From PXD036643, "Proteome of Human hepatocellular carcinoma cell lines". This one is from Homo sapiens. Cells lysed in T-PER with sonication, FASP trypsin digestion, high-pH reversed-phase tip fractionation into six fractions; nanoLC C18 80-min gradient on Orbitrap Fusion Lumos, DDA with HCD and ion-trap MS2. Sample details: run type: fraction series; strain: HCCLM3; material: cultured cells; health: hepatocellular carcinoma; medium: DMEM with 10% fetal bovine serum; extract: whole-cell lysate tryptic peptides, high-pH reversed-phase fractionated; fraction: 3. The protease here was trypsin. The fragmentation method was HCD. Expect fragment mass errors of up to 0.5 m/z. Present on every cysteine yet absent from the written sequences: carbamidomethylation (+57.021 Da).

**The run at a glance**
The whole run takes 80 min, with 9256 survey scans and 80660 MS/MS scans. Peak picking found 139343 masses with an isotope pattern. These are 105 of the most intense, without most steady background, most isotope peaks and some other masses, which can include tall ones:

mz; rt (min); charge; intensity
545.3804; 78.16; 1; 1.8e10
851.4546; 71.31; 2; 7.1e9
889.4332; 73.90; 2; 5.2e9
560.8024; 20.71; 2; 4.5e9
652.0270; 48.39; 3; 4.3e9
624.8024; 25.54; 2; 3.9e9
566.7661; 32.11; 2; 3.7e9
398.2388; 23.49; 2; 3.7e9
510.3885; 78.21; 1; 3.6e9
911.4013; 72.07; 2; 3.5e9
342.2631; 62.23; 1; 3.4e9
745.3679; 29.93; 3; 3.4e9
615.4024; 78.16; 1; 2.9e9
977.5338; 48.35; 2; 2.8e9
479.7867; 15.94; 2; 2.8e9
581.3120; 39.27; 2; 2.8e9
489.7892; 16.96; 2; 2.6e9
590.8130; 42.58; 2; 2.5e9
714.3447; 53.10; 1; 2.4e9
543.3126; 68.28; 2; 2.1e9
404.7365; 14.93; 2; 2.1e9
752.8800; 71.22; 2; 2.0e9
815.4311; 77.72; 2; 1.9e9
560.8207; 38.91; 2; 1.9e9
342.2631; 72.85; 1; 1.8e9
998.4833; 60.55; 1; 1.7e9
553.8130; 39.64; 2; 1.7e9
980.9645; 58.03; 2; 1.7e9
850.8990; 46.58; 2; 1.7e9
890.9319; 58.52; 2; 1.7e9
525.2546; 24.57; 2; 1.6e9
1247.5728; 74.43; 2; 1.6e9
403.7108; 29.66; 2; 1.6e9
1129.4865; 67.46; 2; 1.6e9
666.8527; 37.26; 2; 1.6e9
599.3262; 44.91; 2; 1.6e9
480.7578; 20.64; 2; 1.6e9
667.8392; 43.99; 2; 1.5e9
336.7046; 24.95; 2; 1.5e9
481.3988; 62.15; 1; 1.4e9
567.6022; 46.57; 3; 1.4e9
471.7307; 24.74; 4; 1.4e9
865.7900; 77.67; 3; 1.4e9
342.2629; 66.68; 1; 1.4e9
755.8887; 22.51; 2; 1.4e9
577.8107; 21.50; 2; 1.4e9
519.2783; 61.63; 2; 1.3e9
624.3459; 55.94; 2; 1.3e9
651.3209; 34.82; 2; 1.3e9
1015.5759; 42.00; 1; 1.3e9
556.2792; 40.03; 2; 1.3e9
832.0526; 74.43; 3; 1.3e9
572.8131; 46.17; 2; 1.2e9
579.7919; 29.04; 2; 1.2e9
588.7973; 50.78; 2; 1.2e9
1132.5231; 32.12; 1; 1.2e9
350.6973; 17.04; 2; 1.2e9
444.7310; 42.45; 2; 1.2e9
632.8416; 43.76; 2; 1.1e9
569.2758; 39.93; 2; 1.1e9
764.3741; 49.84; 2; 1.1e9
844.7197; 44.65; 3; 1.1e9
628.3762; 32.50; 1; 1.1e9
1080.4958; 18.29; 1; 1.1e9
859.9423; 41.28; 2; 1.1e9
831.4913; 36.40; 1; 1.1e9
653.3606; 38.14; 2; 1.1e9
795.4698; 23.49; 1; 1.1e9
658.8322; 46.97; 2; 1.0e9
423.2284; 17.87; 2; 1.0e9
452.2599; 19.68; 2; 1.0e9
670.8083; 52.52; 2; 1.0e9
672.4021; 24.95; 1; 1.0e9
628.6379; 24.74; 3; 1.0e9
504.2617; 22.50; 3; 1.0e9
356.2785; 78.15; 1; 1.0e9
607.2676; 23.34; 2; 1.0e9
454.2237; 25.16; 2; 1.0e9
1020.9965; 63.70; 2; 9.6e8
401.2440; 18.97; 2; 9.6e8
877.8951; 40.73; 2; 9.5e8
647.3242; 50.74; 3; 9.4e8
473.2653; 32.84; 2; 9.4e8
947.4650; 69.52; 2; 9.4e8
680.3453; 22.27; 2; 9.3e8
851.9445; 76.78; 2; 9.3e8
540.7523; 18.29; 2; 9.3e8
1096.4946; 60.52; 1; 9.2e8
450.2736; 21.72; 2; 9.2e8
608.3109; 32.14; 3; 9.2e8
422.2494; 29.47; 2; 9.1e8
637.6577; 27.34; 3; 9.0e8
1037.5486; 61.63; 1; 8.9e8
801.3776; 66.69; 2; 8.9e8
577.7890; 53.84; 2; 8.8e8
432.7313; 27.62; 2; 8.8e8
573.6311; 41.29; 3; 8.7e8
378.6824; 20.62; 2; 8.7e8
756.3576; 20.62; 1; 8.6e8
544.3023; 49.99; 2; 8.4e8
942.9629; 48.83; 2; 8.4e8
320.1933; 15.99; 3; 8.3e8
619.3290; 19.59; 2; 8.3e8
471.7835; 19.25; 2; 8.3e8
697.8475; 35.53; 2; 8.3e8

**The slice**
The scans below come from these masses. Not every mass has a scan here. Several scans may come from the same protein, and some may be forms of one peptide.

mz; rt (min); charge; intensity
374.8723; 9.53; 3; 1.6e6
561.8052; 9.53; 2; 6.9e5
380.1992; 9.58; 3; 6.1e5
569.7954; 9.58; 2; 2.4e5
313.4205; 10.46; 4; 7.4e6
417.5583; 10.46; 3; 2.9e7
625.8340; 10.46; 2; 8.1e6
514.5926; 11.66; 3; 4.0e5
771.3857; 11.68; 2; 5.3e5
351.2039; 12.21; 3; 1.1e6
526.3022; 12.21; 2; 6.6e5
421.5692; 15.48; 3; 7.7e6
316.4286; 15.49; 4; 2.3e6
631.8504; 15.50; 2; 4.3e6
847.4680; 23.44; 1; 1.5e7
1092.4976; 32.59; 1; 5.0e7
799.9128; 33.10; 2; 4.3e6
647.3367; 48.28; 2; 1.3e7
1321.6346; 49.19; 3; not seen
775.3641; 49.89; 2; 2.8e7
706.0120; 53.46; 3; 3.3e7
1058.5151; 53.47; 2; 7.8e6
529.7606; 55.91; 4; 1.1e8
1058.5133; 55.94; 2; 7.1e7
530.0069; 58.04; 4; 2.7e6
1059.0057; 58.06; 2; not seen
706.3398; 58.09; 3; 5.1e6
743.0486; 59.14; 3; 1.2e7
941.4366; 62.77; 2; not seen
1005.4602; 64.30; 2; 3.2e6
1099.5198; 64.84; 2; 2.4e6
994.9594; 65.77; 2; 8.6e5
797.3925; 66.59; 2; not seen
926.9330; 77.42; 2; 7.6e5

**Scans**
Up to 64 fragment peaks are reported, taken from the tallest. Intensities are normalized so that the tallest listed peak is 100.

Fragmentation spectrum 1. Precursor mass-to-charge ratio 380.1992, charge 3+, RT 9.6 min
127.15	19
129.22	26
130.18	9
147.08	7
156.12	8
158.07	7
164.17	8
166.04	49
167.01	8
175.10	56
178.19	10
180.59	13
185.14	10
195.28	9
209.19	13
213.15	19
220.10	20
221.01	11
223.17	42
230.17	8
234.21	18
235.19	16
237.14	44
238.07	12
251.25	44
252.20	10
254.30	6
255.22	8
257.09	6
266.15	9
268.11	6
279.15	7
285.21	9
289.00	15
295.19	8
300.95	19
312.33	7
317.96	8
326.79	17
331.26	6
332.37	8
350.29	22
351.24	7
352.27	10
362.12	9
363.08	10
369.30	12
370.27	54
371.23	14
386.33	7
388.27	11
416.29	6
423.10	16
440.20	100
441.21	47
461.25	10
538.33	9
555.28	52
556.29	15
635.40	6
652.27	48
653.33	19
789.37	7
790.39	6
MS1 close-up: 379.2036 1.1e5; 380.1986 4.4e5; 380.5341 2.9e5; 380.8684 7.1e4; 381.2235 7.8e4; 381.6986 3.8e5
Interpretation: VHIHPDAGHR 99%
Peak labels:
127.15	19	?
129.22	26	?
130.18	9	?
147.08	7	?
156.12	8	?
158.07	7	y(1)-NH3
164.17	8	?
166.04	49	?
167.01	8	?
175.10	56	y(1)
178.19	10	?
180.59	13	?
185.14	10	y(3)++
195.28	9	?
209.19	13	a(2)
213.15	19	?
220.10	20	?
221.01	11	?
223.17	42	?
230.17	8	?
234.21	18	?
235.19	16	?
237.14	44	b(2)
238.07	12	?
251.25	44	?
252.20	10	?
254.30	6	?
255.22	8	?
257.09	6	?
266.15	9	?
268.11	6	?
279.15	7	?
285.21	9	?
289.00	15	?
295.19	8	y(2)-NH3
300.95	19	?
312.33	7	?
317.96	8	?
326.79	17	y(6)++
331.26	6	?
332.37	8	?
350.29	22	b(3) or b(6)++
351.24	7	?
352.27	10	?
362.12	9	?
363.08	10	?
369.30	12	y(3)
370.27	54	?
371.23	14	?
386.33	7	?
388.27	11	?
416.29	6	?
423.10	16	?
440.20	100	y(4)
441.21	47	?
461.25	10	?
538.33	9	?
555.28	52	y(5)
556.29	15	y(5) 13C
635.40	6	?
652.27	48	y(6)
653.33	19	y(6) 13C
789.37	7	y(7)
790.39	6	?

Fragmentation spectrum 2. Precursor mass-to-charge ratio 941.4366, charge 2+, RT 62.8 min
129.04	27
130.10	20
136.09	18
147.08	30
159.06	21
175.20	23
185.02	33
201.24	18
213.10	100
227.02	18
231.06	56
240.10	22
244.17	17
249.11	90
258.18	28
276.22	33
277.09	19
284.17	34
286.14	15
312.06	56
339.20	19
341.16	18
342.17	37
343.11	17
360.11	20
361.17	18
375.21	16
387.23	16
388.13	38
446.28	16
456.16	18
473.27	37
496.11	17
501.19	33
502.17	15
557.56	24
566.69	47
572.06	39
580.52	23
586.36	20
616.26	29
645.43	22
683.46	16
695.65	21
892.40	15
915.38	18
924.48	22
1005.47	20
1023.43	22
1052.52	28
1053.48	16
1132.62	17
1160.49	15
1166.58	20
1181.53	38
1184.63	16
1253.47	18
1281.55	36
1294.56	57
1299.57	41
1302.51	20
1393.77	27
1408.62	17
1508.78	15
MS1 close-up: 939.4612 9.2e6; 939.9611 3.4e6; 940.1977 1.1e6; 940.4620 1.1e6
Interpretation: no confident match

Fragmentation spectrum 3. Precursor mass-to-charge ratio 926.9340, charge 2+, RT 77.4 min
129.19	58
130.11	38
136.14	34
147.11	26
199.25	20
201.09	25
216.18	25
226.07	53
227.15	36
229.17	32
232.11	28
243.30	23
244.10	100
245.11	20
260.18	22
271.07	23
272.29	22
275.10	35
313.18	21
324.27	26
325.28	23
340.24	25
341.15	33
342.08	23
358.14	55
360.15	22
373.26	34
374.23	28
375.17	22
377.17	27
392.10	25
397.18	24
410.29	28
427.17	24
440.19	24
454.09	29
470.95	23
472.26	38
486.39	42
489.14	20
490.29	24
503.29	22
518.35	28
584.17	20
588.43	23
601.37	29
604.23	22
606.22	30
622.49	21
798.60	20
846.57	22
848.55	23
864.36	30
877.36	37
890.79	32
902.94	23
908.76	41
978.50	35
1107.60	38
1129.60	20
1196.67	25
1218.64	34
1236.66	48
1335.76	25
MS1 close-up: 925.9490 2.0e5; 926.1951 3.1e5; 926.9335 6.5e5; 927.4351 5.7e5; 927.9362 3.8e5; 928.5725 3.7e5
Interpretation: NENCVEETFEDLLLK 99%
Peak labels:
129.19	58	y(1)-H2O
130.11	38	?
136.14	34	?
147.11	26	y(1)
199.25	20	?
201.09	25	?
216.18	25	a(2)
226.07	53	b(2)-H2O
227.15	36	?
229.17	32	?
232.11	28	?
243.30	23	?
244.10	100	b(2)
245.11	20	?
260.18	22	y(2)
271.07	23	?
272.29	22	?
275.10	35	?
313.18	21	?
324.27	26	?
325.28	23	?
340.24	25	b(3)-H2O
341.15	33	b(3)-NH3
342.08	23	?
358.14	55	b(3)
360.15	22	?
373.26	34	y(3)
374.23	28	?
375.17	22	?
377.17	27	?
392.10	25	?
397.18	24	?
410.29	28	?
427.17	24	?
440.19	24	?
454.09	29	?
470.95	23	?
472.26	38	?
486.39	42	y(4)
489.14	20	?
490.29	24	?
503.29	22	?
518.35	28	?
584.17	20	?
588.43	23	?
601.37	29	y(5)
604.23	22	?
606.22	30	?
622.49	21	?
798.60	20	?
846.57	22	?
848.55	23	?
864.36	30	?
877.36	37	y(7)
890.79	32	?
902.94	23	?
908.76	41	?
978.50	35	y(8)
1107.60	38	y(9)
1129.60	20	?
1196.67	25	?
1218.64	34	?
1236.66	48	y(10)
1335.76	25	y(11)

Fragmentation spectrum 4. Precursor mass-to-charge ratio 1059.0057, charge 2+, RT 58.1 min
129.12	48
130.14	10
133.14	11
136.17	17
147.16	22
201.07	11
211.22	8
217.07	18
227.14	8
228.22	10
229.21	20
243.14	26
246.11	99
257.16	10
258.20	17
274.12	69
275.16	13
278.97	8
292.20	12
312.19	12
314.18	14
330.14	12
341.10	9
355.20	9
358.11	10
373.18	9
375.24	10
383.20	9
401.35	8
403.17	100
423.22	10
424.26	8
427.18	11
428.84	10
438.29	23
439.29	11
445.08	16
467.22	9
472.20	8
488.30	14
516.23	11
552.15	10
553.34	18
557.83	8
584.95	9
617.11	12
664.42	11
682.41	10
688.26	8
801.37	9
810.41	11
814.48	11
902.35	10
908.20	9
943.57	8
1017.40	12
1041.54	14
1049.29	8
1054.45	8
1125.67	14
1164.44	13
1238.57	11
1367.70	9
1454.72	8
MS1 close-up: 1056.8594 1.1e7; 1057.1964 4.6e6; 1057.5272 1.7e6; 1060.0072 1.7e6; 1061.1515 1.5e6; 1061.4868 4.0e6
Interpretation: CLELFSELAEDKEN(+0.98)YKK 95%
Peak labels:
129.12	48	y(1)-H2O
130.14	10	?
133.14	11	a(1)
136.17	17	immonium Y
147.16	22	y(1)
201.07	11	?
211.22	8	?
217.07	18	?
227.14	8	?
228.22	10	?
229.21	20	?
243.14	26	?
246.11	99	a(2)
257.16	10	y(2)-H2O
258.20	17	y(2)-NH3
274.12	69	b(2)
275.16	13	?
278.97	8	?
292.20	12	?
312.19	12	?
314.18	14	?
330.14	12	?
341.10	9	?
355.20	9	?
358.11	10	?
373.18	9	?
375.24	10	a(3)
383.20	9	?
401.35	8	?
403.17	100	b(3)
423.22	10	?
424.26	8	?
427.18	11	?
428.84	10	?
438.29	23	y(3)
439.29	11	?
445.08	16	?
467.22	9	?
472.20	8	?
488.30	14	a(4)
516.23	11	b(4)
552.15	10	?
553.34	18	y(4)
557.83	8	?
584.95	9	?
617.11	12	?
664.42	11	?
682.41	10	y(5)
688.26	8	?
801.37	9	y(13)++
810.41	11	y(6)
814.48	11	?
902.35	10	?
908.20	9	?
943.57	8	?
1017.40	12	?
1041.54	14	?
1049.29	8	?
1054.45	8	y(8)
1125.67	14	y(9)
1164.44	13	?
1238.57	11	y(10)
1367.70	9	y(11)
1454.72	8	y(12)

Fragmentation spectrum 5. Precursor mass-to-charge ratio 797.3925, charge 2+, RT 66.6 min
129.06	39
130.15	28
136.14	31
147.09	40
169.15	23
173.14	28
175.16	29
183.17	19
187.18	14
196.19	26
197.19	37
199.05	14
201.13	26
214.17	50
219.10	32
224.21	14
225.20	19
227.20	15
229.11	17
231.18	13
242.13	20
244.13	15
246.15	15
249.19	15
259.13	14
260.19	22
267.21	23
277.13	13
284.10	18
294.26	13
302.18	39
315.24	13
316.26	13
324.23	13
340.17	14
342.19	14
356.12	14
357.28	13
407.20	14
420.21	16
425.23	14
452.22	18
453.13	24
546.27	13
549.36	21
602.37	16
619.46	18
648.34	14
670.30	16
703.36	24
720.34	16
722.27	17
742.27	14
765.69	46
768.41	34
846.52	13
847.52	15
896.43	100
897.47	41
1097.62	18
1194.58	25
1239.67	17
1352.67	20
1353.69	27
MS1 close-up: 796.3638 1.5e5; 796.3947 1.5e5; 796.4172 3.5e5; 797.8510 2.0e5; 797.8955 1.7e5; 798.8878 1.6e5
Interpretation: QLLDLDPEVECLK plus a sodium ion in place of a proton (+21.982 Da), site not determined 90%
Peak labels:
129.06	39	y(1)-H2O
130.15	28	?
136.14	31	?
147.09	40	y(1)
169.15	23	?
173.14	28	?
175.16	29	?
183.17	19	?
187.18	14	?
196.19	26	?
197.19	37	?
199.05	14	?
201.13	26	?
214.17	50	a(2)
219.10	32	?
224.21	14	b(2)-H2O
225.20	19	b(2)-NH3
227.20	15	?
229.11	17	?
231.18	13	?
242.13	20	b(2)
244.13	15	?
246.15	15	?
249.19	15	?
259.13	14	?
260.19	22	y(2)
267.21	23	?
277.13	13	?
284.10	18	?
294.26	13	?
302.18	39	?
315.24	13	?
316.26	13	?
324.23	13	?
340.17	14	?
342.19	14	?
356.12	14	?
357.28	13	?
407.20	14	?
420.21	16	y(3)
425.23	14	?
452.22	18	b(4)-H2O
453.13	24	b(4)-NH3
546.27	13	?
549.36	21	y(4)
602.37	16	?
619.46	18	?
648.34	14	y(5)
670.30	16	?
703.36	24	?
720.34	16	?
722.27	17	?
742.27	14	?
765.69	46	?
768.41	34	?
846.52	13	?
847.52	15	?
896.43	100	y(7)
897.47	41	y(7) 13C
1097.62	18	?
1194.58	25	?
1239.67	17	y(10)
1352.67	20	y(11)
1353.69	27	?

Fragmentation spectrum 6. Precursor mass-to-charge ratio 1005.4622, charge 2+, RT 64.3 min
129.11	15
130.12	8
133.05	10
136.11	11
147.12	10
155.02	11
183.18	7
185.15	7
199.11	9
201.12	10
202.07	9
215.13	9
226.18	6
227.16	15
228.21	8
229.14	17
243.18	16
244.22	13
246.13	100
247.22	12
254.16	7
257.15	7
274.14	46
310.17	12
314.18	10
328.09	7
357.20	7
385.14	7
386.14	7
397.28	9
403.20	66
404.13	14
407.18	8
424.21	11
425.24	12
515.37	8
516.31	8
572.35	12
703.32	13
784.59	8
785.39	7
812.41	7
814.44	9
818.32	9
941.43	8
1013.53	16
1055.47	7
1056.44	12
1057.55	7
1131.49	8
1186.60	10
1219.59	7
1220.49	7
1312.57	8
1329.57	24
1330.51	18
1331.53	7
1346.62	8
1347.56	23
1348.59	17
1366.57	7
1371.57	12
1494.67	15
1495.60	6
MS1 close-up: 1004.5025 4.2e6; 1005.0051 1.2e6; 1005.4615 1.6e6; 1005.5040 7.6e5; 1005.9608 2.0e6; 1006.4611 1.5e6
Compared with scan 4, the neutral mass is about 107.09 Da lighter. The peaks in common include scan 4's b(2), b(3) and y(1). Shifted by that mass: scan 4's y(10) to 1131.49 (y(9) here), y(12) to 1347.56 (y(11) here).
Interpretation: CLELFSELAEDKENYK + a sodium ion in place of a proton (+21.982 Da) (site open) 90%
Peak labels:
129.11	15	y(1)-H2O
130.12	8	?
133.05	10	a(1)
136.11	11	immonium Y
147.12	10	y(1)
155.02	11	?
183.18	7	?
185.15	7	?
199.11	9	?
201.12	10	?
202.07	9	?
215.13	9	?
226.18	6	?
227.16	15	?
228.21	8	?
229.14	17	?
243.18	16	?
244.22	13	?
246.13	100	a(2)
247.22	12	?
254.16	7	?
257.15	7	b(2)-NH3
274.14	46	b(2)
310.17	12	y(2)
314.18	10	?
328.09	7	?
357.20	7	?
385.14	7	b(3)-H2O
386.14	7	b(3)-NH3
397.28	9	?
403.20	66	b(3)
404.13	14	b(3) 13C
407.18	8	y(3)-NH3
424.21	11	y(3)
425.24	12	?
515.37	8	?
516.31	8	?
572.35	12	?
703.32	13	?
784.59	8	?
785.39	7	?
812.41	7	?
814.44	9	?
818.32	9	y(6)
941.43	8	?
1013.53	16	?
1055.47	7	?
1056.44	12	?
1057.55	7	?
1131.49	8	y(9)
1186.60	10	?
1219.59	7	?
1220.49	7	?
1312.57	8	b(11)-NH3
1329.57	24	b(11)
1330.51	18	b(11) 13C
1331.53	7	?
1346.62	8	?
1347.56	23	y(11)
1348.59	17	y(11) 13C
1366.57	7	?
1371.57	12	?
1494.67	15	y(12)
1495.60	6	y(12) 13C

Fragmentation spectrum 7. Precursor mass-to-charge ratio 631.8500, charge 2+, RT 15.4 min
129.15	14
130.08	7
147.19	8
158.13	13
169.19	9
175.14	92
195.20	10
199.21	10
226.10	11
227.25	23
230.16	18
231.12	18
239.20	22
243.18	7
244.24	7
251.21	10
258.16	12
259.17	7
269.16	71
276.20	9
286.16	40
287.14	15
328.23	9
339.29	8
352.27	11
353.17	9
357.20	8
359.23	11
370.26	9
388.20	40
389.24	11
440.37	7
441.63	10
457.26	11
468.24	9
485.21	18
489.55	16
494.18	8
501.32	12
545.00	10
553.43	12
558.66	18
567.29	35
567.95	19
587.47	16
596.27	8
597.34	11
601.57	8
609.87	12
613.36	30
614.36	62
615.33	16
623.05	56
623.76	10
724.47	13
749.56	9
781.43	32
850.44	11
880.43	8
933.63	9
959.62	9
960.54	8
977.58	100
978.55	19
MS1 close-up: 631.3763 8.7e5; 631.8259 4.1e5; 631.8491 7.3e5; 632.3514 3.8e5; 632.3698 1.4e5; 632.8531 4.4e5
Interpretation: ERPVGPLTHTR 99%
Peak labels:
129.15	14	?
130.08	7	?
147.19	8	?
158.13	13	y(1)-NH3
169.19	9	?
175.14	92	y(1)
195.20	10	?
199.21	10	?
226.10	11	?
227.25	23	?
230.16	18	?
231.12	18	?
239.20	22	?
243.18	7	?
244.24	7	?
251.21	10	?
258.16	12	a(2) or y(2)-H2O
259.17	7	?
269.16	71	b(2)-NH3
276.20	9	y(2)
286.16	40	b(2)
287.14	15	?
328.23	9	?
339.29	8	?
352.27	11	?
353.17	9	?
357.20	8	?
359.23	11	?
370.26	9	?
388.20	40	?
389.24	11	?
440.37	7	?
441.63	10	?
457.26	11	?
468.24	9	?
485.21	18	?
489.55	16	y(9)++
494.18	8	?
501.32	12	?
545.00	10	?
553.43	12	?
558.66	18	?
567.29	35	y(10)++
567.95	19	?
587.47	16	?
596.27	8	?
597.34	11	?
601.57	8	?
609.87	12	?
613.36	30	?
614.36	62	?
615.33	16	?
623.05	56	precursor-H2O++
623.76	10	?
724.47	13	y(6)
749.56	9	b(7)
781.43	32	y(7)
850.44	11	b(8)
880.43	8	y(8)
933.63	9	?
959.62	9	?
960.54	8	?
977.58	100	y(9)
978.55	19	y(9) 13C

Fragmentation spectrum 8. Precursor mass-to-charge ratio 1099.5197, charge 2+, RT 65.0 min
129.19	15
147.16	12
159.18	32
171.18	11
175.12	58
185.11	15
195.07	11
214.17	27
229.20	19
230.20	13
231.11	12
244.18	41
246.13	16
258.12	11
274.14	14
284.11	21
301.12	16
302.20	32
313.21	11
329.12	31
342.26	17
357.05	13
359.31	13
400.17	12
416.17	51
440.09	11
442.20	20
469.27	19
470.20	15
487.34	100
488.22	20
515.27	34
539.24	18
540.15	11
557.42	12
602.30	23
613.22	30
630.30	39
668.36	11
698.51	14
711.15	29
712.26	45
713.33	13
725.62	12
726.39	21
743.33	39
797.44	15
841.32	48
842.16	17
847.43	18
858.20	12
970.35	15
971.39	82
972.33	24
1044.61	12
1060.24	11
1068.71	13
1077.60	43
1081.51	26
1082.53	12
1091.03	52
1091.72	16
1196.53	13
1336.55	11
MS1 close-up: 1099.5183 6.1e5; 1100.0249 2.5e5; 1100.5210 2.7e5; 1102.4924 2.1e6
Interpretation: WNTDNTLGTEITVEDQLAR, carrying a sodium ion in place of a proton (+21.982 Da) at an undetermined site 40%; or anything else 60%
Peak labels:
129.19	15	?
147.16	12	?
159.18	32	?
171.18	11	?
175.12	58	y(1)
185.11	15	?
195.07	11	?
214.17	27	?
229.20	19	y(2)-NH3
230.20	13	?
231.11	12	?
244.18	41	?
246.13	16	y(2)
258.12	11	?
274.14	14	?
284.11	21	b(2)-NH3
301.12	16	b(2)
302.20	32	?
313.21	11	?
329.12	31	?
342.26	17	y(3)-NH3
357.05	13	?
359.31	13	y(3)
400.17	12	?
416.17	51	?
440.09	11	?
442.20	20	?
469.27	19	y(4)-H2O
470.20	15	?
487.34	100	y(4)
488.22	20	y(4) 13C
515.27	34	?
539.24	18	b(4)
540.15	11	?
557.42	12	?
602.30	23	y(5)
613.22	30	?
630.30	39	?
668.36	11	?
698.51	14	?
711.15	29	?
712.26	45	?
713.33	13	?
725.62	12	?
726.39	21	a(6)
743.33	39	?
797.44	15	?
841.32	48	?
842.16	17	?
847.43	18	?
858.20	12	?
970.35	15	?
971.39	82	?
972.33	24	?
1044.61	12	y(9)
1060.24	11	?
1068.71	13	?
1077.60	43	?
1081.51	26	?
1082.53	12	?
1091.03	52	?
1091.72	16	?
1196.53	13	?
1336.55	11	?

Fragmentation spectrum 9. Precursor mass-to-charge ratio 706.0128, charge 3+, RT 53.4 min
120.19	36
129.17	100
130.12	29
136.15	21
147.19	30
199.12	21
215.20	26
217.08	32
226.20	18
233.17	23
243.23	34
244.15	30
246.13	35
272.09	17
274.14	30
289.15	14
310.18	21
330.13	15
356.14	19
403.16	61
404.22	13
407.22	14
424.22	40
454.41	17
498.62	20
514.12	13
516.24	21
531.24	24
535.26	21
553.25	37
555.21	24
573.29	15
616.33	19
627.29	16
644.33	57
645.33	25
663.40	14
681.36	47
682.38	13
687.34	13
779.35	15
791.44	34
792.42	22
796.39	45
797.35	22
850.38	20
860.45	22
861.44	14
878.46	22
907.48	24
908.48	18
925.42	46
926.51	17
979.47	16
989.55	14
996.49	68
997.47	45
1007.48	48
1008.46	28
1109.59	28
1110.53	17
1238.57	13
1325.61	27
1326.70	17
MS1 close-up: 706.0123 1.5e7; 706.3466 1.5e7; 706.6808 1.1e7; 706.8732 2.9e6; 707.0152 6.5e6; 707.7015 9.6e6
Against scan 6, the neutral mass is about 106.11 Da heavier. Shared peaks include scan 6's y(1), y(2) and y(3).
Interpretation: KCLELFSELAEDKENYK 99%
Peak labels:
120.19	36	immonium F
129.17	100	y(1)-H2O
130.12	29	?
136.15	21	immonium Y
147.19	30	y(1)
199.12	21	?
215.20	26	?
217.08	32	?
226.20	18	?
233.17	23	?
243.23	34	?
244.15	30	?
246.13	35	?
272.09	17	b(2)-NH3
274.14	30	?
289.15	14	b(2)
310.18	21	y(2)
330.13	15	?
356.14	19	?
403.16	61	?
404.22	13	?
407.22	14	y(3)-NH3
424.22	40	y(3)
454.41	17	?
498.62	20	y(8)++
514.12	13	?
516.24	21	?
531.24	24	b(4)
535.26	21	y(4)-H2O
553.25	37	y(4)
555.21	24	y(9)++
573.29	15	?
616.33	19	a(5)
627.29	16	b(5)-NH3
644.33	57	b(5)
645.33	25	b(5) 13C
663.40	14	?
681.36	47	y(5)
682.38	13	y(5) 13C
687.34	13	?
779.35	15	y(6)-NH3
791.44	34	b(6)
792.42	22	b(6) 13C
796.39	45	y(6)
797.35	22	y(6) 13C
850.38	20	?
860.45	22	b(7)-H2O
861.44	14	?
878.46	22	b(7)
907.48	24	y(7)-H2O
908.48	18	y(7)-H2O 13C
925.42	46	y(7)
926.51	17	y(7) 13C
979.47	16	y(8)-NH3 or a(8)
989.55	14	?
996.49	68	y(8)
997.47	45	y(8) 13C
1007.48	48	b(8)
1008.46	28	b(8) 13C
1109.59	28	y(9)
1110.53	17	y(9) 13C
1238.57	13	y(10)
1325.61	27	y(11)
1326.70	17	y(11) 13C

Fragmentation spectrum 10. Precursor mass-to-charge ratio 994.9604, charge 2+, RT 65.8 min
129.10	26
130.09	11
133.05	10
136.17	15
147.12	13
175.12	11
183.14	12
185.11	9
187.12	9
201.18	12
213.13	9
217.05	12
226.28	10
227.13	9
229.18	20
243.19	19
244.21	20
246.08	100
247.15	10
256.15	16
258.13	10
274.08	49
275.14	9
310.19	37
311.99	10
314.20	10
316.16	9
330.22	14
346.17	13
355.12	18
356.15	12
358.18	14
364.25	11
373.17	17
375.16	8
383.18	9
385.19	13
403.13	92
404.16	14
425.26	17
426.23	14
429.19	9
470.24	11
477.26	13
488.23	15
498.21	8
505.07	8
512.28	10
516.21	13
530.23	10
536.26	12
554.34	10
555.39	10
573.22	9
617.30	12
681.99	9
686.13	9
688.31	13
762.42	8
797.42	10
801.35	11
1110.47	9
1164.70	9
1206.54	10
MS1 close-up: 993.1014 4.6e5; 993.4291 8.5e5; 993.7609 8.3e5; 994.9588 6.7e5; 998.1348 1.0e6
Relative to scan 4, this peptide measures about 128.09 Da lighter. Recurring here: that scan's b(2), b(3), b(4) and y(1). Shifted by that mass: that scan's y(3) to 310.19 (y(2) here), y(4) to 425.26 (y(3) here), y(5) to 554.34 (y(4) here), y(10) to 1110.47 (y(9) here).
Interpretation: CLELFSELAEDKEN(+0.98)YK 99%
Peak labels:
129.10	26	y(1)-H2O
130.09	11	?
133.05	10	a(1)
136.17	15	immonium Y
147.12	13	y(1)
175.12	11	?
183.14	12	?
185.11	9	?
187.12	9	?
201.18	12	?
213.13	9	?
217.05	12	?
226.28	10	?
227.13	9	?
229.18	20	?
243.19	19	?
244.21	20	?
246.08	100	a(2)
247.15	10	?
256.15	16	b(2)-H2O
258.13	10	?
274.08	49	b(2)
275.14	9	?
310.19	37	y(2)
311.99	10	?
314.20	10	?
316.16	9	?
330.22	14	?
346.17	13	?
355.12	18	?
356.15	12	?
358.18	14	?
364.25	11	?
373.17	17	?
375.16	8	a(3)
383.18	9	?
385.19	13	b(3)-H2O
403.13	92	b(3)
404.16	14	b(3) 13C
425.26	17	y(3)
426.23	14	?
429.19	9	?
470.24	11	?
477.26	13	?
488.23	15	a(4)
498.21	8	b(4)-H2O
505.07	8	?
512.28	10	?
516.21	13	b(4)
530.23	10	?
536.26	12	y(4)-H2O
554.34	10	y(4)
555.39	10	?
573.22	9	?
617.30	12	?
681.99	9	?
686.13	9	?
688.31	13	?
762.42	8	?
797.42	10	y(6)
801.35	11	?
1110.47	9	y(9)
1164.70	9	?
1206.54	10	?

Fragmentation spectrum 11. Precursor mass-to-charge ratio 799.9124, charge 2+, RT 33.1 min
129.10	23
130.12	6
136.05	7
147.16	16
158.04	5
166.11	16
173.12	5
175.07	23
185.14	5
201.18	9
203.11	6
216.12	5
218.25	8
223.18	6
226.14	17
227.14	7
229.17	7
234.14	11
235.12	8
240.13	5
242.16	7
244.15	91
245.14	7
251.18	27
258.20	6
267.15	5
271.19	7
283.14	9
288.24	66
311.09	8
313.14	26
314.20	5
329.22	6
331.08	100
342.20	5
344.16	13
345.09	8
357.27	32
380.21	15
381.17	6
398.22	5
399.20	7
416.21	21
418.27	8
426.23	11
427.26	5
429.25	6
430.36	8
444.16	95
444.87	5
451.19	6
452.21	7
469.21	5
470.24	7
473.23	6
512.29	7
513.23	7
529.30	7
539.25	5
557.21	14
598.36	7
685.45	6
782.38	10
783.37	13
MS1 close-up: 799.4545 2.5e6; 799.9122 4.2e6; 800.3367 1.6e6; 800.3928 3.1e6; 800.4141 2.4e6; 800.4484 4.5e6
Interpretation: IHEAMEQQTISIAK 99%
Peak labels:
129.10	23	y(1)-H2O
130.12	6	?
136.05	7	?
147.16	16	y(1)
158.04	5	?
166.11	16	?
173.12	5	?
175.07	23	?
185.14	5	?
201.18	9	y(2)-NH3
203.11	6	?
216.12	5	?
218.25	8	y(2)
223.18	6	a(2)
226.14	17	?
227.14	7	?
229.17	7	?
234.14	11	b(2)-NH3
235.12	8	?
240.13	5	?
242.16	7	?
244.15	91	?
245.14	7	?
251.18	27	b(2)
258.20	6	?
267.15	5	?
271.19	7	?
283.14	9	?
288.24	66	?
311.09	8	?
313.14	26	?
314.20	5	?
329.22	6	?
331.08	100	y(3)
342.20	5	?
344.16	13	?
345.09	8	?
357.27	32	?
380.21	15	b(3)
381.17	6	?
398.22	5	?
399.20	7	?
416.21	21	?
418.27	8	y(4)
426.23	11	?
427.26	5	?
429.25	6	?
430.36	8	?
444.16	95	?
444.87	5	?
451.19	6	b(4)
452.21	7	?
469.21	5	?
470.24	7	?
473.23	6	?
512.29	7	?
513.23	7	?
529.30	7	?
539.25	5	?
557.21	14	?
598.36	7	?
685.45	6	?
782.38	10	?
783.37	13	?

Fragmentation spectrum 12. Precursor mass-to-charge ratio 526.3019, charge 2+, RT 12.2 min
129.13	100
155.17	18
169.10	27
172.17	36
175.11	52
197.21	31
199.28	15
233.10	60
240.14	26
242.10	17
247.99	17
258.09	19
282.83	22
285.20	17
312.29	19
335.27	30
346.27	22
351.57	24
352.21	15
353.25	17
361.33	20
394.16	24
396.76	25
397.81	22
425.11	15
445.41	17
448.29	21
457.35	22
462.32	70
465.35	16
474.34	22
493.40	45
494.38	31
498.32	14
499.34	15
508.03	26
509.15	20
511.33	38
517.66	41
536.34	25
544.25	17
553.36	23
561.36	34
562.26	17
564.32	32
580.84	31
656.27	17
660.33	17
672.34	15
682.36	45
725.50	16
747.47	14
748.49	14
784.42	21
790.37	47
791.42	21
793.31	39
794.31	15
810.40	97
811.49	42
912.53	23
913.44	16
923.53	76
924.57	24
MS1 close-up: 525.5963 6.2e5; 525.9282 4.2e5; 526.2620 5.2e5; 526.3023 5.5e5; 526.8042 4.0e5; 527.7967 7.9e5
Interpretation: KLQEQIHR 99%
Peak labels:
129.13	100	?
155.17	18	?
169.10	27	?
172.17	36	?
175.11	52	y(1)
197.21	31	?
199.28	15	?
233.10	60	?
240.14	26	?
242.10	17	b(2)
247.99	17	?
258.09	19	?
282.83	22	?
285.20	17	?
312.29	19	y(2)
335.27	30	?
346.27	22	?
351.57	24	?
352.21	15	b(3)-H2O
353.25	17	b(3)-NH3
361.33	20	?
394.16	24	?
396.76	25	?
397.81	22	?
425.11	15	y(3)
445.41	17	?
448.29	21	?
457.35	22	?
462.32	70	y(7)++
465.35	16	?
474.34	22	?
493.40	45	?
494.38	31	?
498.32	14	?
499.34	15	b(4)
508.03	26	?
509.15	20	?
511.33	38	?
517.66	41	precursor-H2O++
536.34	25	?
544.25	17	?
553.36	23	y(4)
561.36	34	?
562.26	17	?
564.32	32	?
580.84	31	?
656.27	17	?
660.33	17	?
672.34	15	?
682.36	45	y(5)
725.50	16	?
747.47	14	?
748.49	14	?
784.42	21	?
790.37	47	?
791.42	21	?
793.31	39	?
794.31	15	?
810.40	97	y(6)
811.49	42	y(6) 13C
912.53	23	?
913.44	16	?
923.53	76	y(7)
924.57	24	y(7) 13C

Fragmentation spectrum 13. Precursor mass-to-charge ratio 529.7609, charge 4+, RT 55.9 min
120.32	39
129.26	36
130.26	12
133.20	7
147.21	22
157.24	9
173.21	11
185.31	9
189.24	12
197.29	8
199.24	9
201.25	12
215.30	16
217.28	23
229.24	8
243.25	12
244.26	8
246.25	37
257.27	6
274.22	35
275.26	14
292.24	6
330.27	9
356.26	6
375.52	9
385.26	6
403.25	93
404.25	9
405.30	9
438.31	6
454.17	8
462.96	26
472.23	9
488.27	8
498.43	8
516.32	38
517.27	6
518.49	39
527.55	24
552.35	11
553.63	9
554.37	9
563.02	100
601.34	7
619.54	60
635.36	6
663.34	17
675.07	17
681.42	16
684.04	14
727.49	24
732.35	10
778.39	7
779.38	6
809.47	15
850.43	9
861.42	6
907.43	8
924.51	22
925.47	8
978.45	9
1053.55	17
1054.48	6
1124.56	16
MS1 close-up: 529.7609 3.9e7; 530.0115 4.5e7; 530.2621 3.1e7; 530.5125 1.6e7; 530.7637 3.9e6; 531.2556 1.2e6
Compared with scan 4, the neutral mass is about 0.98 Da lighter. The peaks in common include scan 4's b(2), b(3), b(4), y(1) and y(3).
Interpretation: CLELFSELAEDKENYKK 99%
Peak labels:
120.32	39	immonium F
129.26	36	?
130.26	12	?
133.20	7	a(1)
147.21	22	y(1)
157.24	9	?
173.21	11	?
185.31	9	?
189.24	12	?
197.29	8	?
199.24	9	?
201.25	12	?
215.30	16	?
217.28	23	?
229.24	8	?
243.25	12	?
244.26	8	?
246.25	37	a(2)
257.27	6	y(2)-H2O
274.22	35	b(2)
275.26	14	y(2)
292.24	6	?
330.27	9	?
356.26	6	?
375.52	9	?
385.26	6	b(3)-H2O
403.25	93	b(3)
404.25	9	b(3) 13C
405.30	9	y(6)++
438.31	6	y(3)
454.17	8	?
462.96	26	y(7)++
472.23	9	?
488.27	8	?
498.43	8	?
516.32	38	b(4)
517.27	6	b(4) 13C
518.49	39	y(8)-H2O++
527.55	24	y(8)++
552.35	11	y(4)
553.63	9	?
554.37	9	?
563.02	100	y(9)++
601.34	7	?
619.54	60	y(10)++
635.36	6	a(5)
663.34	17	b(5)
675.07	17	y(11)-H2O++
681.42	16	y(5)
684.04	14	y(11)++
727.49	24	y(12)++
732.35	10	b(6)-H2O
778.39	7	?
779.38	6	?
809.47	15	y(6)
850.43	9	?
861.42	6	b(7)-H2O
907.43	8	?
924.51	22	y(7)
925.47	8	y(7) 13C
978.45	9	y(16)++
1053.55	17	y(8)
1054.48	6	y(8) 13C
1124.56	16	y(9)

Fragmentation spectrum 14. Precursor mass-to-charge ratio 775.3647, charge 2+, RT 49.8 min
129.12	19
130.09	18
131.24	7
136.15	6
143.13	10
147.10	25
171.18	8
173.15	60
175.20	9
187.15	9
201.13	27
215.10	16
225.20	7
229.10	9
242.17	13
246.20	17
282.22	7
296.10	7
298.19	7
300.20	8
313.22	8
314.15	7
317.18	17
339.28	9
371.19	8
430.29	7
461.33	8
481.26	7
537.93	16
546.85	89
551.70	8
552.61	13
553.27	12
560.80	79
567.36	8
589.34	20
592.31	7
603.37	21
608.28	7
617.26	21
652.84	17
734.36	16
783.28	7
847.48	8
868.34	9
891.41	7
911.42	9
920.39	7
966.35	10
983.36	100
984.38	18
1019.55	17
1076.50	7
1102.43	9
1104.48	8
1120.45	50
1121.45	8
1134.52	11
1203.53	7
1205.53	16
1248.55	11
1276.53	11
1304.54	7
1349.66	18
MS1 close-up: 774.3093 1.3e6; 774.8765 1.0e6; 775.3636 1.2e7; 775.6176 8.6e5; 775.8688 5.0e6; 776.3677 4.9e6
Interpretation: SLTNDWEDHLAVK and a sodium ion in place of a proton (+21.982 Da), position not fixed by the fragments 90%
Peak labels:
129.12	19	y(1)-H2O
130.09	18	?
131.24	7	?
136.15	6	?
143.13	10	?
147.10	25	y(1)
171.18	8	?
173.15	60	a(2)
175.20	9	?
187.15	9	?
201.13	27	b(2)
215.10	16	?
225.20	7	?
229.10	9	y(2)-NH3
242.17	13	?
246.20	17	y(2)
282.22	7	?
296.10	7	?
298.19	7	?
300.20	8	y(3)-NH3
313.22	8	?
314.15	7	?
317.18	17	y(3)
339.28	9	?
371.19	8	?
430.29	7	y(4)
461.33	8	?
481.26	7	?
537.93	16	?
546.85	89	?
551.70	8	?
552.61	13	?
553.27	12	?
560.80	79	b(9)++
567.36	8	y(5)
589.34	20	?
592.31	7	?
603.37	21	?
608.28	7	?
617.26	21	b(10)++
652.84	17	b(11)++
734.36	16	?
783.28	7	?
847.48	8	?
868.34	9	?
891.41	7	?
911.42	9	?
920.39	7	?
966.35	10	b(8)-NH3
983.36	100	b(8)
984.38	18	b(8) 13C
1019.55	17	y(8)
1076.50	7	?
1102.43	9	b(9)-H2O
1104.48	8	?
1120.45	50	b(9)
1121.45	8	b(9) 13C
1134.52	11	y(9)
1203.53	7	?
1205.53	16	a(10)
1248.55	11	y(10)
1276.53	11	a(11)
1304.54	7	b(11)
1349.66	18	y(11)

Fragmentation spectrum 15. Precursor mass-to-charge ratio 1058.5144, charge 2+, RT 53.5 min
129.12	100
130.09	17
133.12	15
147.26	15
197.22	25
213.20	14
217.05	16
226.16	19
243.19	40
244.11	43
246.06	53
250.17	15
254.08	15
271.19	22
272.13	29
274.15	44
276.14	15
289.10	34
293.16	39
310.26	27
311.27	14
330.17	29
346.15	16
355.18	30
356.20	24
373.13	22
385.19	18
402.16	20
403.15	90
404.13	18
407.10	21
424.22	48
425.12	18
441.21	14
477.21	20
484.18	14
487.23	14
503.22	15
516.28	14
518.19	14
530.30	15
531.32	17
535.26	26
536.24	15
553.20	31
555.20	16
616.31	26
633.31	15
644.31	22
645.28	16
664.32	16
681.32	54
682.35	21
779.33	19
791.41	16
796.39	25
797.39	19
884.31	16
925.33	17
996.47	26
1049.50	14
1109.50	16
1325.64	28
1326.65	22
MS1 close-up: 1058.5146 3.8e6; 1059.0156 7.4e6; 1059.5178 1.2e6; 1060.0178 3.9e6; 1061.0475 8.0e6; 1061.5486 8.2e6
The same neutral mass as scan 9, in a different charge state and at about the same time. Recurring here: that scan's y(4), y(5), y(6), y(7), y(8), y(9), y(9)++ and y(11).
Interpretation: KCLELFSELAEDKENYK 99%
Peak labels:
129.12	100	y(1)-H2O
130.09	17	?
133.12	15	?
147.26	15	y(1)
197.22	25	?
213.20	14	?
217.05	16	?
226.16	19	?
243.19	40	?
244.11	43	?
246.06	53	?
250.17	15	?
254.08	15	?
271.19	22	b(2)-H2O
272.13	29	b(2)-NH3
274.15	44	?
276.14	15	?
289.10	34	b(2)
293.16	39	y(2)-NH3
310.26	27	y(2)
311.27	14	?
330.17	29	?
346.15	16	?
355.18	30	?
356.20	24	?
373.13	22	?
385.19	18	b(3)-NH3
402.16	20	b(3)
403.15	90	?
404.13	18	?
407.10	21	?
424.22	48	y(3)
425.12	18	y(3) 13C
441.21	14	?
477.21	20	?
484.18	14	?
487.23	14	?
503.22	15	a(4)
516.28	14	?
518.19	14	?
530.30	15	?
531.32	17	b(4)
535.26	26	y(4)-H2O
536.24	15	?
553.20	31	y(4)
555.20	16	y(9)++
616.31	26	a(5)
633.31	15	?
644.31	22	b(5)
645.28	16	?
664.32	16	y(5)-NH3
681.32	54	y(5)
682.35	21	y(5) 13C
779.33	19	y(6)-NH3
791.41	16	b(6)
796.39	25	y(6)
797.39	19	?
884.31	16	?
925.33	17	y(7)
996.47	26	y(8)
1049.50	14	precursor-H2O++
1109.50	16	y(9)
1325.64	28	y(11)
1326.65	22	y(11) 13C

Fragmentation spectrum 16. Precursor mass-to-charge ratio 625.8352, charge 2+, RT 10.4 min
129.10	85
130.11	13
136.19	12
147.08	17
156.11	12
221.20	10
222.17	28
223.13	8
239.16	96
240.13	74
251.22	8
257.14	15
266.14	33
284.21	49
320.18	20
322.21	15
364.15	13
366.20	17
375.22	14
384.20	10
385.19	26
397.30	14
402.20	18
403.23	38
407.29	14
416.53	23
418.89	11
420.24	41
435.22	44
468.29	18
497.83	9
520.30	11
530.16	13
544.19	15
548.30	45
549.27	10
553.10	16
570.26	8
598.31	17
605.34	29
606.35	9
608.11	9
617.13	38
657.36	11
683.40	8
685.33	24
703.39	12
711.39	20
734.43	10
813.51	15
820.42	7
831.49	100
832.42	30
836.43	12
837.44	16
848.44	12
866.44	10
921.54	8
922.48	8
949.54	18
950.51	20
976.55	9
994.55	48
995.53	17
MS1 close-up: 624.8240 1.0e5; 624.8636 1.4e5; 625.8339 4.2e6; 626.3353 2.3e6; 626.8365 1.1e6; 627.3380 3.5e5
Interpretation: QKYPEHAIHK 99%
Peak labels:
129.10	85	y(1)-H2O
130.11	13	?
136.19	12	immonium Y
147.08	17	y(1)
156.11	12	?
221.20	10	?
222.17	28	?
223.13	8	?
239.16	96	b(2)-H2O
240.13	74	?
251.22	8	?
257.14	15	b(2)
266.14	33	y(2)-H2O
284.21	49	y(2)
320.18	20	?
322.21	15	?
364.15	13	?
366.20	17	?
375.22	14	?
384.20	10	?
385.19	26	?
397.30	14	y(3)
402.20	18	b(3)-H2O
403.23	38	b(3)-NH3
407.29	14	?
416.53	23	?
418.89	11	?
420.24	41	b(3)
435.22	44	?
468.29	18	y(4)
497.83	9	y(8)++
520.30	11	?
530.16	13	?
544.19	15	?
548.30	45	?
549.27	10	?
553.10	16	?
570.26	8	?
598.31	17	?
605.34	29	y(5)
606.35	9	y(5) 13C
608.11	9	?
617.13	38	precursor-H2O++
657.36	11	?
683.40	8	?
685.33	24	?
703.39	12	?
711.39	20	?
734.43	10	y(6)
813.51	15	?
820.42	7	?
831.49	100	y(7)
832.42	30	y(7) 13C
836.43	12	b(7)-H2O
837.44	16	b(7)-NH3
848.44	12	?
866.44	10	?
921.54	8	?
922.48	8	?
949.54	18	b(8)-H2O
950.51	20	b(8)-NH3
976.55	9	y(8)-H2O
994.55	48	y(8)
995.53	17	y(8) 13C

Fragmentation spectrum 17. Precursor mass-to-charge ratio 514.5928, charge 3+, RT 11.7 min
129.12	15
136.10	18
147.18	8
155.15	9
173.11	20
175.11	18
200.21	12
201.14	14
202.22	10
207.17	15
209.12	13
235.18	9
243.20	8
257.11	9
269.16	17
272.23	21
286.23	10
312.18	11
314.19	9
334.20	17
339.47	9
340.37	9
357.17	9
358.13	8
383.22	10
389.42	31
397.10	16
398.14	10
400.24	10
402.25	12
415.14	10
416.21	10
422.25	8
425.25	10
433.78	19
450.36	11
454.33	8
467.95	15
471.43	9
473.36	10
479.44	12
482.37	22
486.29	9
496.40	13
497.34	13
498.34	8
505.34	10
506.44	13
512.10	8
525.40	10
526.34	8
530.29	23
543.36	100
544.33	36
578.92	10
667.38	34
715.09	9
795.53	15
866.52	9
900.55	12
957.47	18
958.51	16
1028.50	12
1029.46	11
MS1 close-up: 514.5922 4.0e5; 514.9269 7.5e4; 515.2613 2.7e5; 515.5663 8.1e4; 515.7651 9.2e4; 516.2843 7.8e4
Interpretation: LSGGAGAAGGGGADPGNKK 99%
Peak labels:
129.12	15	?
136.10	18	?
147.18	8	y(1)
155.15	9	?
173.11	20	a(2)
175.11	18	?
200.21	12	?
201.14	14	b(2)
202.22	10	?
207.17	15	?
209.12	13	?
235.18	9	?
243.20	8	?
257.11	9	?
269.16	17	?
272.23	21	?
286.23	10	?
312.18	11	?
314.19	9	?
334.20	17	?
339.47	9	?
340.37	9	?
357.17	9	?
358.13	8	?
383.22	10	?
389.42	31	y(3)
397.10	16	?
398.14	10	?
400.24	10	?
402.25	12	?
415.14	10	?
416.21	10	?
422.25	8	y(9)++
425.25	10	b(6)-H2O
433.78	19	?
450.36	11	?
454.33	8	?
467.95	15	?
471.43	9	?
473.36	10	?
479.44	12	y(11)++
482.37	22	?
486.29	9	?
496.40	13	?
497.34	13	?
498.34	8	?
505.34	10	?
506.44	13	?
512.10	8	?
525.40	10	?
526.34	8	?
530.29	23	?
543.36	100	y(5)
544.33	36	y(5) 13C
578.92	10	y(14)++
667.38	34	?
715.09	9	y(18)++
795.53	15	?
866.52	9	?
900.55	12	y(10)
957.47	18	y(11)
958.51	16	?
1028.50	12	y(12)
1029.46	11	?

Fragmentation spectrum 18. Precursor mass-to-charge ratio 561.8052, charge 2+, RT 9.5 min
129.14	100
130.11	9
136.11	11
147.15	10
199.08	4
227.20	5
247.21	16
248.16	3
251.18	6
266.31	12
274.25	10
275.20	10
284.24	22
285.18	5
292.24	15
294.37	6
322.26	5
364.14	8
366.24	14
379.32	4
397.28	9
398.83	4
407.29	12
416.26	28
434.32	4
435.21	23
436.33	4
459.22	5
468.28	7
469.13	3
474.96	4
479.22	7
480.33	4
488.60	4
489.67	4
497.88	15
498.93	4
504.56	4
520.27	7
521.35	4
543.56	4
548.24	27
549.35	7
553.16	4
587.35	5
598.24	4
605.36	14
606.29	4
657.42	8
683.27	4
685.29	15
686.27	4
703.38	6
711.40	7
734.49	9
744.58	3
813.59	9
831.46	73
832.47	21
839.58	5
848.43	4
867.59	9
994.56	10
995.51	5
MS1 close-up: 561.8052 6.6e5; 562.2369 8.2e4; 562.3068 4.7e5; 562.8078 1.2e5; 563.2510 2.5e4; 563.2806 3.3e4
Compared with scan 16, the neutral mass is about 128.06 Da lighter. Shared peaks include that scan's y(2), y(3), y(4), y(5), y(6), y(7), y(8) and y(8)++. Moved by the same mass: that scan's b(3) to 292.24 (b(2) here).
Interpretation: KYPEHAIHK 99%
Peak labels:
129.14	100	y(1)-H2O
130.11	9	?
136.11	11	immonium Y
147.15	10	y(1)
199.08	4	?
227.20	5	?
247.21	16	?
248.16	3	?
251.18	6	?
266.31	12	?
274.25	10	b(2)-H2O
275.20	10	?
284.24	22	y(2)
285.18	5	?
292.24	15	b(2)
294.37	6	?
322.26	5	?
364.14	8	?
366.24	14	?
379.32	4	y(3)-H2O
397.28	9	y(3)
398.83	4	?
407.29	12	y(7)-H2O++
416.26	28	y(7)++
434.32	4	?
435.21	23	?
436.33	4	?
459.22	5	?
468.28	7	y(4)
469.13	3	?
474.96	4	?
479.22	7	?
480.33	4	?
488.60	4	?
489.67	4	?
497.88	15	y(8)++
498.93	4	?
504.56	4	?
520.27	7	?
521.35	4	?
543.56	4	?
548.24	27	?
549.35	7	?
553.16	4	?
587.35	5	y(5)-H2O
598.24	4	?
605.36	14	y(5)
606.29	4	y(5) 13C
657.42	8	?
683.27	4	?
685.29	15	?
686.27	4	?
703.38	6	?
711.40	7	?
734.49	9	y(6)
744.58	3	?
813.59	9	?
831.46	73	y(7)
832.47	21	y(7) 13C
839.58	5	b(7)
848.43	4	?
867.59	9	?
994.56	10	y(8)
995.51	5	y(8) 13C

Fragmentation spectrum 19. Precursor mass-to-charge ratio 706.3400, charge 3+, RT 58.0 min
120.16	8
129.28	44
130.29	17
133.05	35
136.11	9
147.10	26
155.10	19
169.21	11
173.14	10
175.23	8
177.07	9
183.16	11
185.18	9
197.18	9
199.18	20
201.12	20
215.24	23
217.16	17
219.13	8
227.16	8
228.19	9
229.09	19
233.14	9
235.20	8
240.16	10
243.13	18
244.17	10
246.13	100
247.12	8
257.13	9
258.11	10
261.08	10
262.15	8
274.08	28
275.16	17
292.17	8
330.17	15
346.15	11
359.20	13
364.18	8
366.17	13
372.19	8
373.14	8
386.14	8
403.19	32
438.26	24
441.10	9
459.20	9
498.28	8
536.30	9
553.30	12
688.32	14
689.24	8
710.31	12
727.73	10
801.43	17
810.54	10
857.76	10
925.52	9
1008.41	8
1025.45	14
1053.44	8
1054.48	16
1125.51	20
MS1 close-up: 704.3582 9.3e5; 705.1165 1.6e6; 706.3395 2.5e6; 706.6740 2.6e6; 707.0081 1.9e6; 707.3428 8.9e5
The same neutral mass as scan 4, in a different charge state and at about the same time. Recurring here: scan 4's b(3), y(1), y(3), y(4), y(6), y(8), y(9) and y(13)++.
Interpretation: CLELFSELAEDKEN(+0.98)YKK 98%
Peak labels:
120.16	8	immonium F
129.28	44	?
130.29	17	?
133.05	35	a(1)
136.11	9	immonium Y
147.10	26	y(1)
155.10	19	?
169.21	11	?
173.14	10	?
175.23	8	?
177.07	9	?
183.16	11	?
185.18	9	?
197.18	9	?
199.18	20	?
201.12	20	?
215.24	23	?
217.16	17	?
219.13	8	?
227.16	8	?
228.19	9	?
229.09	19	?
233.14	9	?
235.20	8	?
240.16	10	?
243.13	18	?
244.17	10	?
246.13	100	a(2)
247.12	8	?
257.13	9	?
258.11	10	?
261.08	10	?
262.15	8	?
274.08	28	b(2)
275.16	17	y(2)
292.17	8	?
330.17	15	?
346.15	11	?
359.20	13	?
364.18	8	?
366.17	13	?
372.19	8	?
373.14	8	?
386.14	8	?
403.19	32	b(3)
438.26	24	y(3)
441.10	9	?
459.20	9	?
498.28	8	?
536.30	9	y(4)-NH3
553.30	12	y(4)
688.32	14	?
689.24	8	?
710.31	12	?
727.73	10	y(12)++
801.43	17	y(13)++
810.54	10	y(6)
857.76	10	?
925.52	9	y(7)
1008.41	8	?
1025.45	14	?
1053.44	8	?
1054.48	16	y(8)
1125.51	20	y(9)

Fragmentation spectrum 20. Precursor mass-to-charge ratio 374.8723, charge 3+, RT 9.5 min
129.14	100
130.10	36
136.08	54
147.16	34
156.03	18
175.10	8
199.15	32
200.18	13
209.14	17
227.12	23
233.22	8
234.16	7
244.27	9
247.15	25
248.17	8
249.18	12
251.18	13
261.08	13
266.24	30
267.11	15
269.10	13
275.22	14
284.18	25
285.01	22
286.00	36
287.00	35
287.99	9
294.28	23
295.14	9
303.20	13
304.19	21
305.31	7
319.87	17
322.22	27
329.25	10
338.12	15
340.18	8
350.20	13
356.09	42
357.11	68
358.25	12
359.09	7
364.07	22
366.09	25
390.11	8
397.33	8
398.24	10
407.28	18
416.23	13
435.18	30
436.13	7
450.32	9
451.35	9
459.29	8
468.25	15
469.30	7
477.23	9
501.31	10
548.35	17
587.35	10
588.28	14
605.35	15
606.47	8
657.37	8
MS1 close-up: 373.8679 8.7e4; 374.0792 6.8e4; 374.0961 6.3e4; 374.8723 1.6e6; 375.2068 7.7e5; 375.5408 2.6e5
The same neutral mass as scan 18, at another charge and at about the same time. Recurring here: that scan's y(1), y(2), y(3), y(4), y(5) and y(7)++.
Interpretation: KYPEHAIHK 99%
Peak labels:
129.14	100	y(1)-H2O
130.10	36	?
136.08	54	immonium Y
147.16	34	y(1)
156.03	18	?
175.10	8	?
199.15	32	y(3)++
200.18	13	?
209.14	17	?
227.12	23	?
233.22	8	?
234.16	7	?
244.27	9	?
247.15	25	?
248.17	8	?
249.18	12	?
251.18	13	?
261.08	13	?
266.24	30	y(2)-H2O
267.11	15	?
269.10	13	?
275.22	14	?
284.18	25	y(2)
285.01	22	?
286.00	36	?
287.00	35	?
287.99	9	?
294.28	23	?
295.14	9	?
303.20	13	y(5)++
304.19	21	?
305.31	7	?
319.87	17	?
322.22	27	?
329.25	10	?
338.12	15	?
340.18	8	?
350.20	13	?
356.09	42	?
357.11	68	?
358.25	12	?
359.09	7	?
364.07	22	?
366.09	25	?
390.11	8	?
397.33	8	y(3)
398.24	10	?
407.28	18	?
416.23	13	y(7)++
435.18	30	?
436.13	7	?
450.32	9	?
451.35	9	?
459.29	8	?
468.25	15	y(4)
469.30	7	?
477.23	9	?
501.31	10	?
548.35	17	?
587.35	10	?
588.28	14	?
605.35	15	y(5)
606.47	8	y(5) 13C
657.37	8	?

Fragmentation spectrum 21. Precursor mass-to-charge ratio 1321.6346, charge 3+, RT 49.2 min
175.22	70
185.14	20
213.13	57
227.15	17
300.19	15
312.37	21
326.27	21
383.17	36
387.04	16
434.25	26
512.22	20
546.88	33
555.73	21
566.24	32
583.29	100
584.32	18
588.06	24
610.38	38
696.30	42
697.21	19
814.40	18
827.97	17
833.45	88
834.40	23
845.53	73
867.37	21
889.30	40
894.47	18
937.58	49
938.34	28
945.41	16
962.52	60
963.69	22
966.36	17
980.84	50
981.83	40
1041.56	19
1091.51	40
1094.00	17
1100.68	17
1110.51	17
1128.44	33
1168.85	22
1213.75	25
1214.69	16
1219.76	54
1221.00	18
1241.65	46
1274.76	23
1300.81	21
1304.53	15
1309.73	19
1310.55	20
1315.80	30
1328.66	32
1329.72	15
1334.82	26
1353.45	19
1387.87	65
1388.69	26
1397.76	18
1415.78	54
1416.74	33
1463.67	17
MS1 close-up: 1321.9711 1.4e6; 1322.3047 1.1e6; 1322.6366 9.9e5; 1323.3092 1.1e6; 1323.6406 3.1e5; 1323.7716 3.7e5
Interpretation: RPPSQSLTSSSLSSPDIFDSPSPEEDKEEHISLAHR 99%
Peak labels:
175.22	70	y(1)
185.14	20	?
213.13	57	?
227.15	17	?
300.19	15	?
312.37	21	?
326.27	21	?
383.17	36	y(3)
387.04	16	?
434.25	26	b(8)++
512.22	20	?
546.88	33	?
555.73	21	?
566.24	32	b(5)
583.29	100	y(5)
584.32	18	y(5) 13C
588.06	24	?
610.38	38	y(10)++
696.30	42	y(6)
697.21	19	y(6) 13C
814.40	18	b(16)++
827.97	17	?
833.45	88	y(7)
834.40	23	y(7) 13C
845.53	73	y(14)++
867.37	21	b(8)
889.30	40	?
894.47	18	?
937.58	49	y(16)++
938.34	28	?
945.41	16	?
962.52	60	y(8)
963.69	22	y(8) 13C
966.36	17	?
980.84	50	?
981.83	40	?
1041.56	19	b(10)
1091.51	40	y(9)
1094.00	17	b(21)++
1100.68	17	?
1110.51	17	b(11)-H2O
1128.44	33	b(11) or b(22)-H2O++
1168.85	22	y(20)++
1213.75	25	?
1214.69	16	?
1219.76	54	y(10)
1221.00	18	?
1241.65	46	b(12)
1274.76	23	y(22)++
1300.81	21	?
1304.53	15	?
1309.73	19	?
1310.55	20	b(13)-H2O
1315.80	30	precursor-H2O+++
1328.66	32	b(13)
1329.72	15	b(13) 13C
1334.82	26	?
1353.45	19	?
1387.87	65	?
1388.69	26	?
1397.76	18	b(14)-H2O
1415.78	54	b(14)
1416.74	33	b(14) 13C
1463.67	17	y(12)

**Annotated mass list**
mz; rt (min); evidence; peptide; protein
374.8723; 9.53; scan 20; KYPEHAIHK; MCM5
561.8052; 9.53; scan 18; KYPEHAIHK; MCM5
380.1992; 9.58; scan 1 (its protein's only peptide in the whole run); VHIHPDAGHR; RTEL1 (or a close relative) (rests on one peptide)
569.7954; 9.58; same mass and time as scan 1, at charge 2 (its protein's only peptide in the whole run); VHIHPDAGHR; RTEL1 (or a close relative) (rests on one peptide)
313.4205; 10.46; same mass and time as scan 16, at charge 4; QKYPEHAIHK; MCM5
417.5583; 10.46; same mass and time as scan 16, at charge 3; QKYPEHAIHK; MCM5
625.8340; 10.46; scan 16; QKYPEHAIHK; MCM5
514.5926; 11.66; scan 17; LSGGAGAAGGGGADPGNKK; YY1
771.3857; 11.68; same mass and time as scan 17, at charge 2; LSGGAGAAGGGGADPGNKK; YY1
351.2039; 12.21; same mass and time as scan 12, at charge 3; KLQEQIHR; ZFC3H1
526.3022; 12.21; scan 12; KLQEQIHR; ZFC3H1
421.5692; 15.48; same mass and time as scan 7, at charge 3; ERPVGPLTHTR; SH3KBP1
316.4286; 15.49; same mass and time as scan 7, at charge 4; ERPVGPLTHTR; SH3KBP1
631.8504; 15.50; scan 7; ERPVGPLTHTR; SH3KBP1
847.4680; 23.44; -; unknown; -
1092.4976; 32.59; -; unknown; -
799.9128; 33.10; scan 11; IHEAMEQQTISIAK; MCM5
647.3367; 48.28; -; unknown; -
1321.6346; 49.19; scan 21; RPPSQSLTSSSLSSPDIFDSPSPEEDKEEHISLAHR; SH3KBP1
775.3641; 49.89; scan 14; SLTNDWEDHLAVK plus a sodium ion in place of a proton (+21.982 Da), site not determined; HSP90AB1 (or a close relative)
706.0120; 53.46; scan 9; KCLELFSELAEDKENYK; HSP90AB1
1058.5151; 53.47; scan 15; KCLELFSELAEDKENYK; HSP90AB1
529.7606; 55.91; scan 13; CLELFSELAEDKENYKK; HSP90AB1
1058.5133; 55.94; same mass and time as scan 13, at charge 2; CLELFSELAEDKENYKK; HSP90AB1
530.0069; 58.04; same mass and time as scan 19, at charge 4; CLELFSELAEDKEN(+0.98)YKK; HSP90AB1
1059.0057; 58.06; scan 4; CLELFSELAEDKEN(+0.98)YKK; HSP90AB1
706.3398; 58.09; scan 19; CLELFSELAEDKEN(+0.98)YKK; HSP90AB1
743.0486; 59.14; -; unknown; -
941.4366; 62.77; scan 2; unknown; -
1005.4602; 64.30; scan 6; CLELFSELAEDKENYK with a sodium ion in place of a proton (+21.982 Da) (unlocalised); HSP90AB1
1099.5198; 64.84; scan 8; WNTDNTLGTEITVEDQLAR + a sodium ion in place of a proton (+21.982 Da) (site open) (only a guess); VDAC1, if the peptide is right
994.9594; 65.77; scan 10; CLELFSELAEDKEN(+0.98)YK; HSP90AB1
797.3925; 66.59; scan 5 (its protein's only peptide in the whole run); QLLDLDPEVECLK + a sodium ion in place of a proton (+21.982 Da) (site open); GOLPH3 (rests on one peptide)
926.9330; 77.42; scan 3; NENCVEETFEDLLLK; ZFC3H1

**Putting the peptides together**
- Scans 3 and 12: 2 peptides of Zinc finger C3H1 domain-containing protein (ZFC3H1, O60293). These scans cover residues 217-231 and 891-898 of its 1989 residues.
- Scans 4, 6, 9, 10, 13, 14, 15 and 19: 4 peptides of Heat shock protein HSP 90-beta (HSP90AB1, P08238). These scans cover residues 307-319 and 411-428 of its 724 residues. 1 of the peptides could also come from a close relative.
- Scans 7 and 21: 2 peptides of SH3 domain-containing kinase-binding protein 1 (SH3KBP1, Q96B97). These scans cover residues 423-433 and 490-525 of its 665 residues.
- Scans 11, 16, 18 and 20: 3 peptides of DNA replication licensing factor MCM5 (MCM5, P33992). These scans cover residues 458-471 and 701-710 of its 734 residues.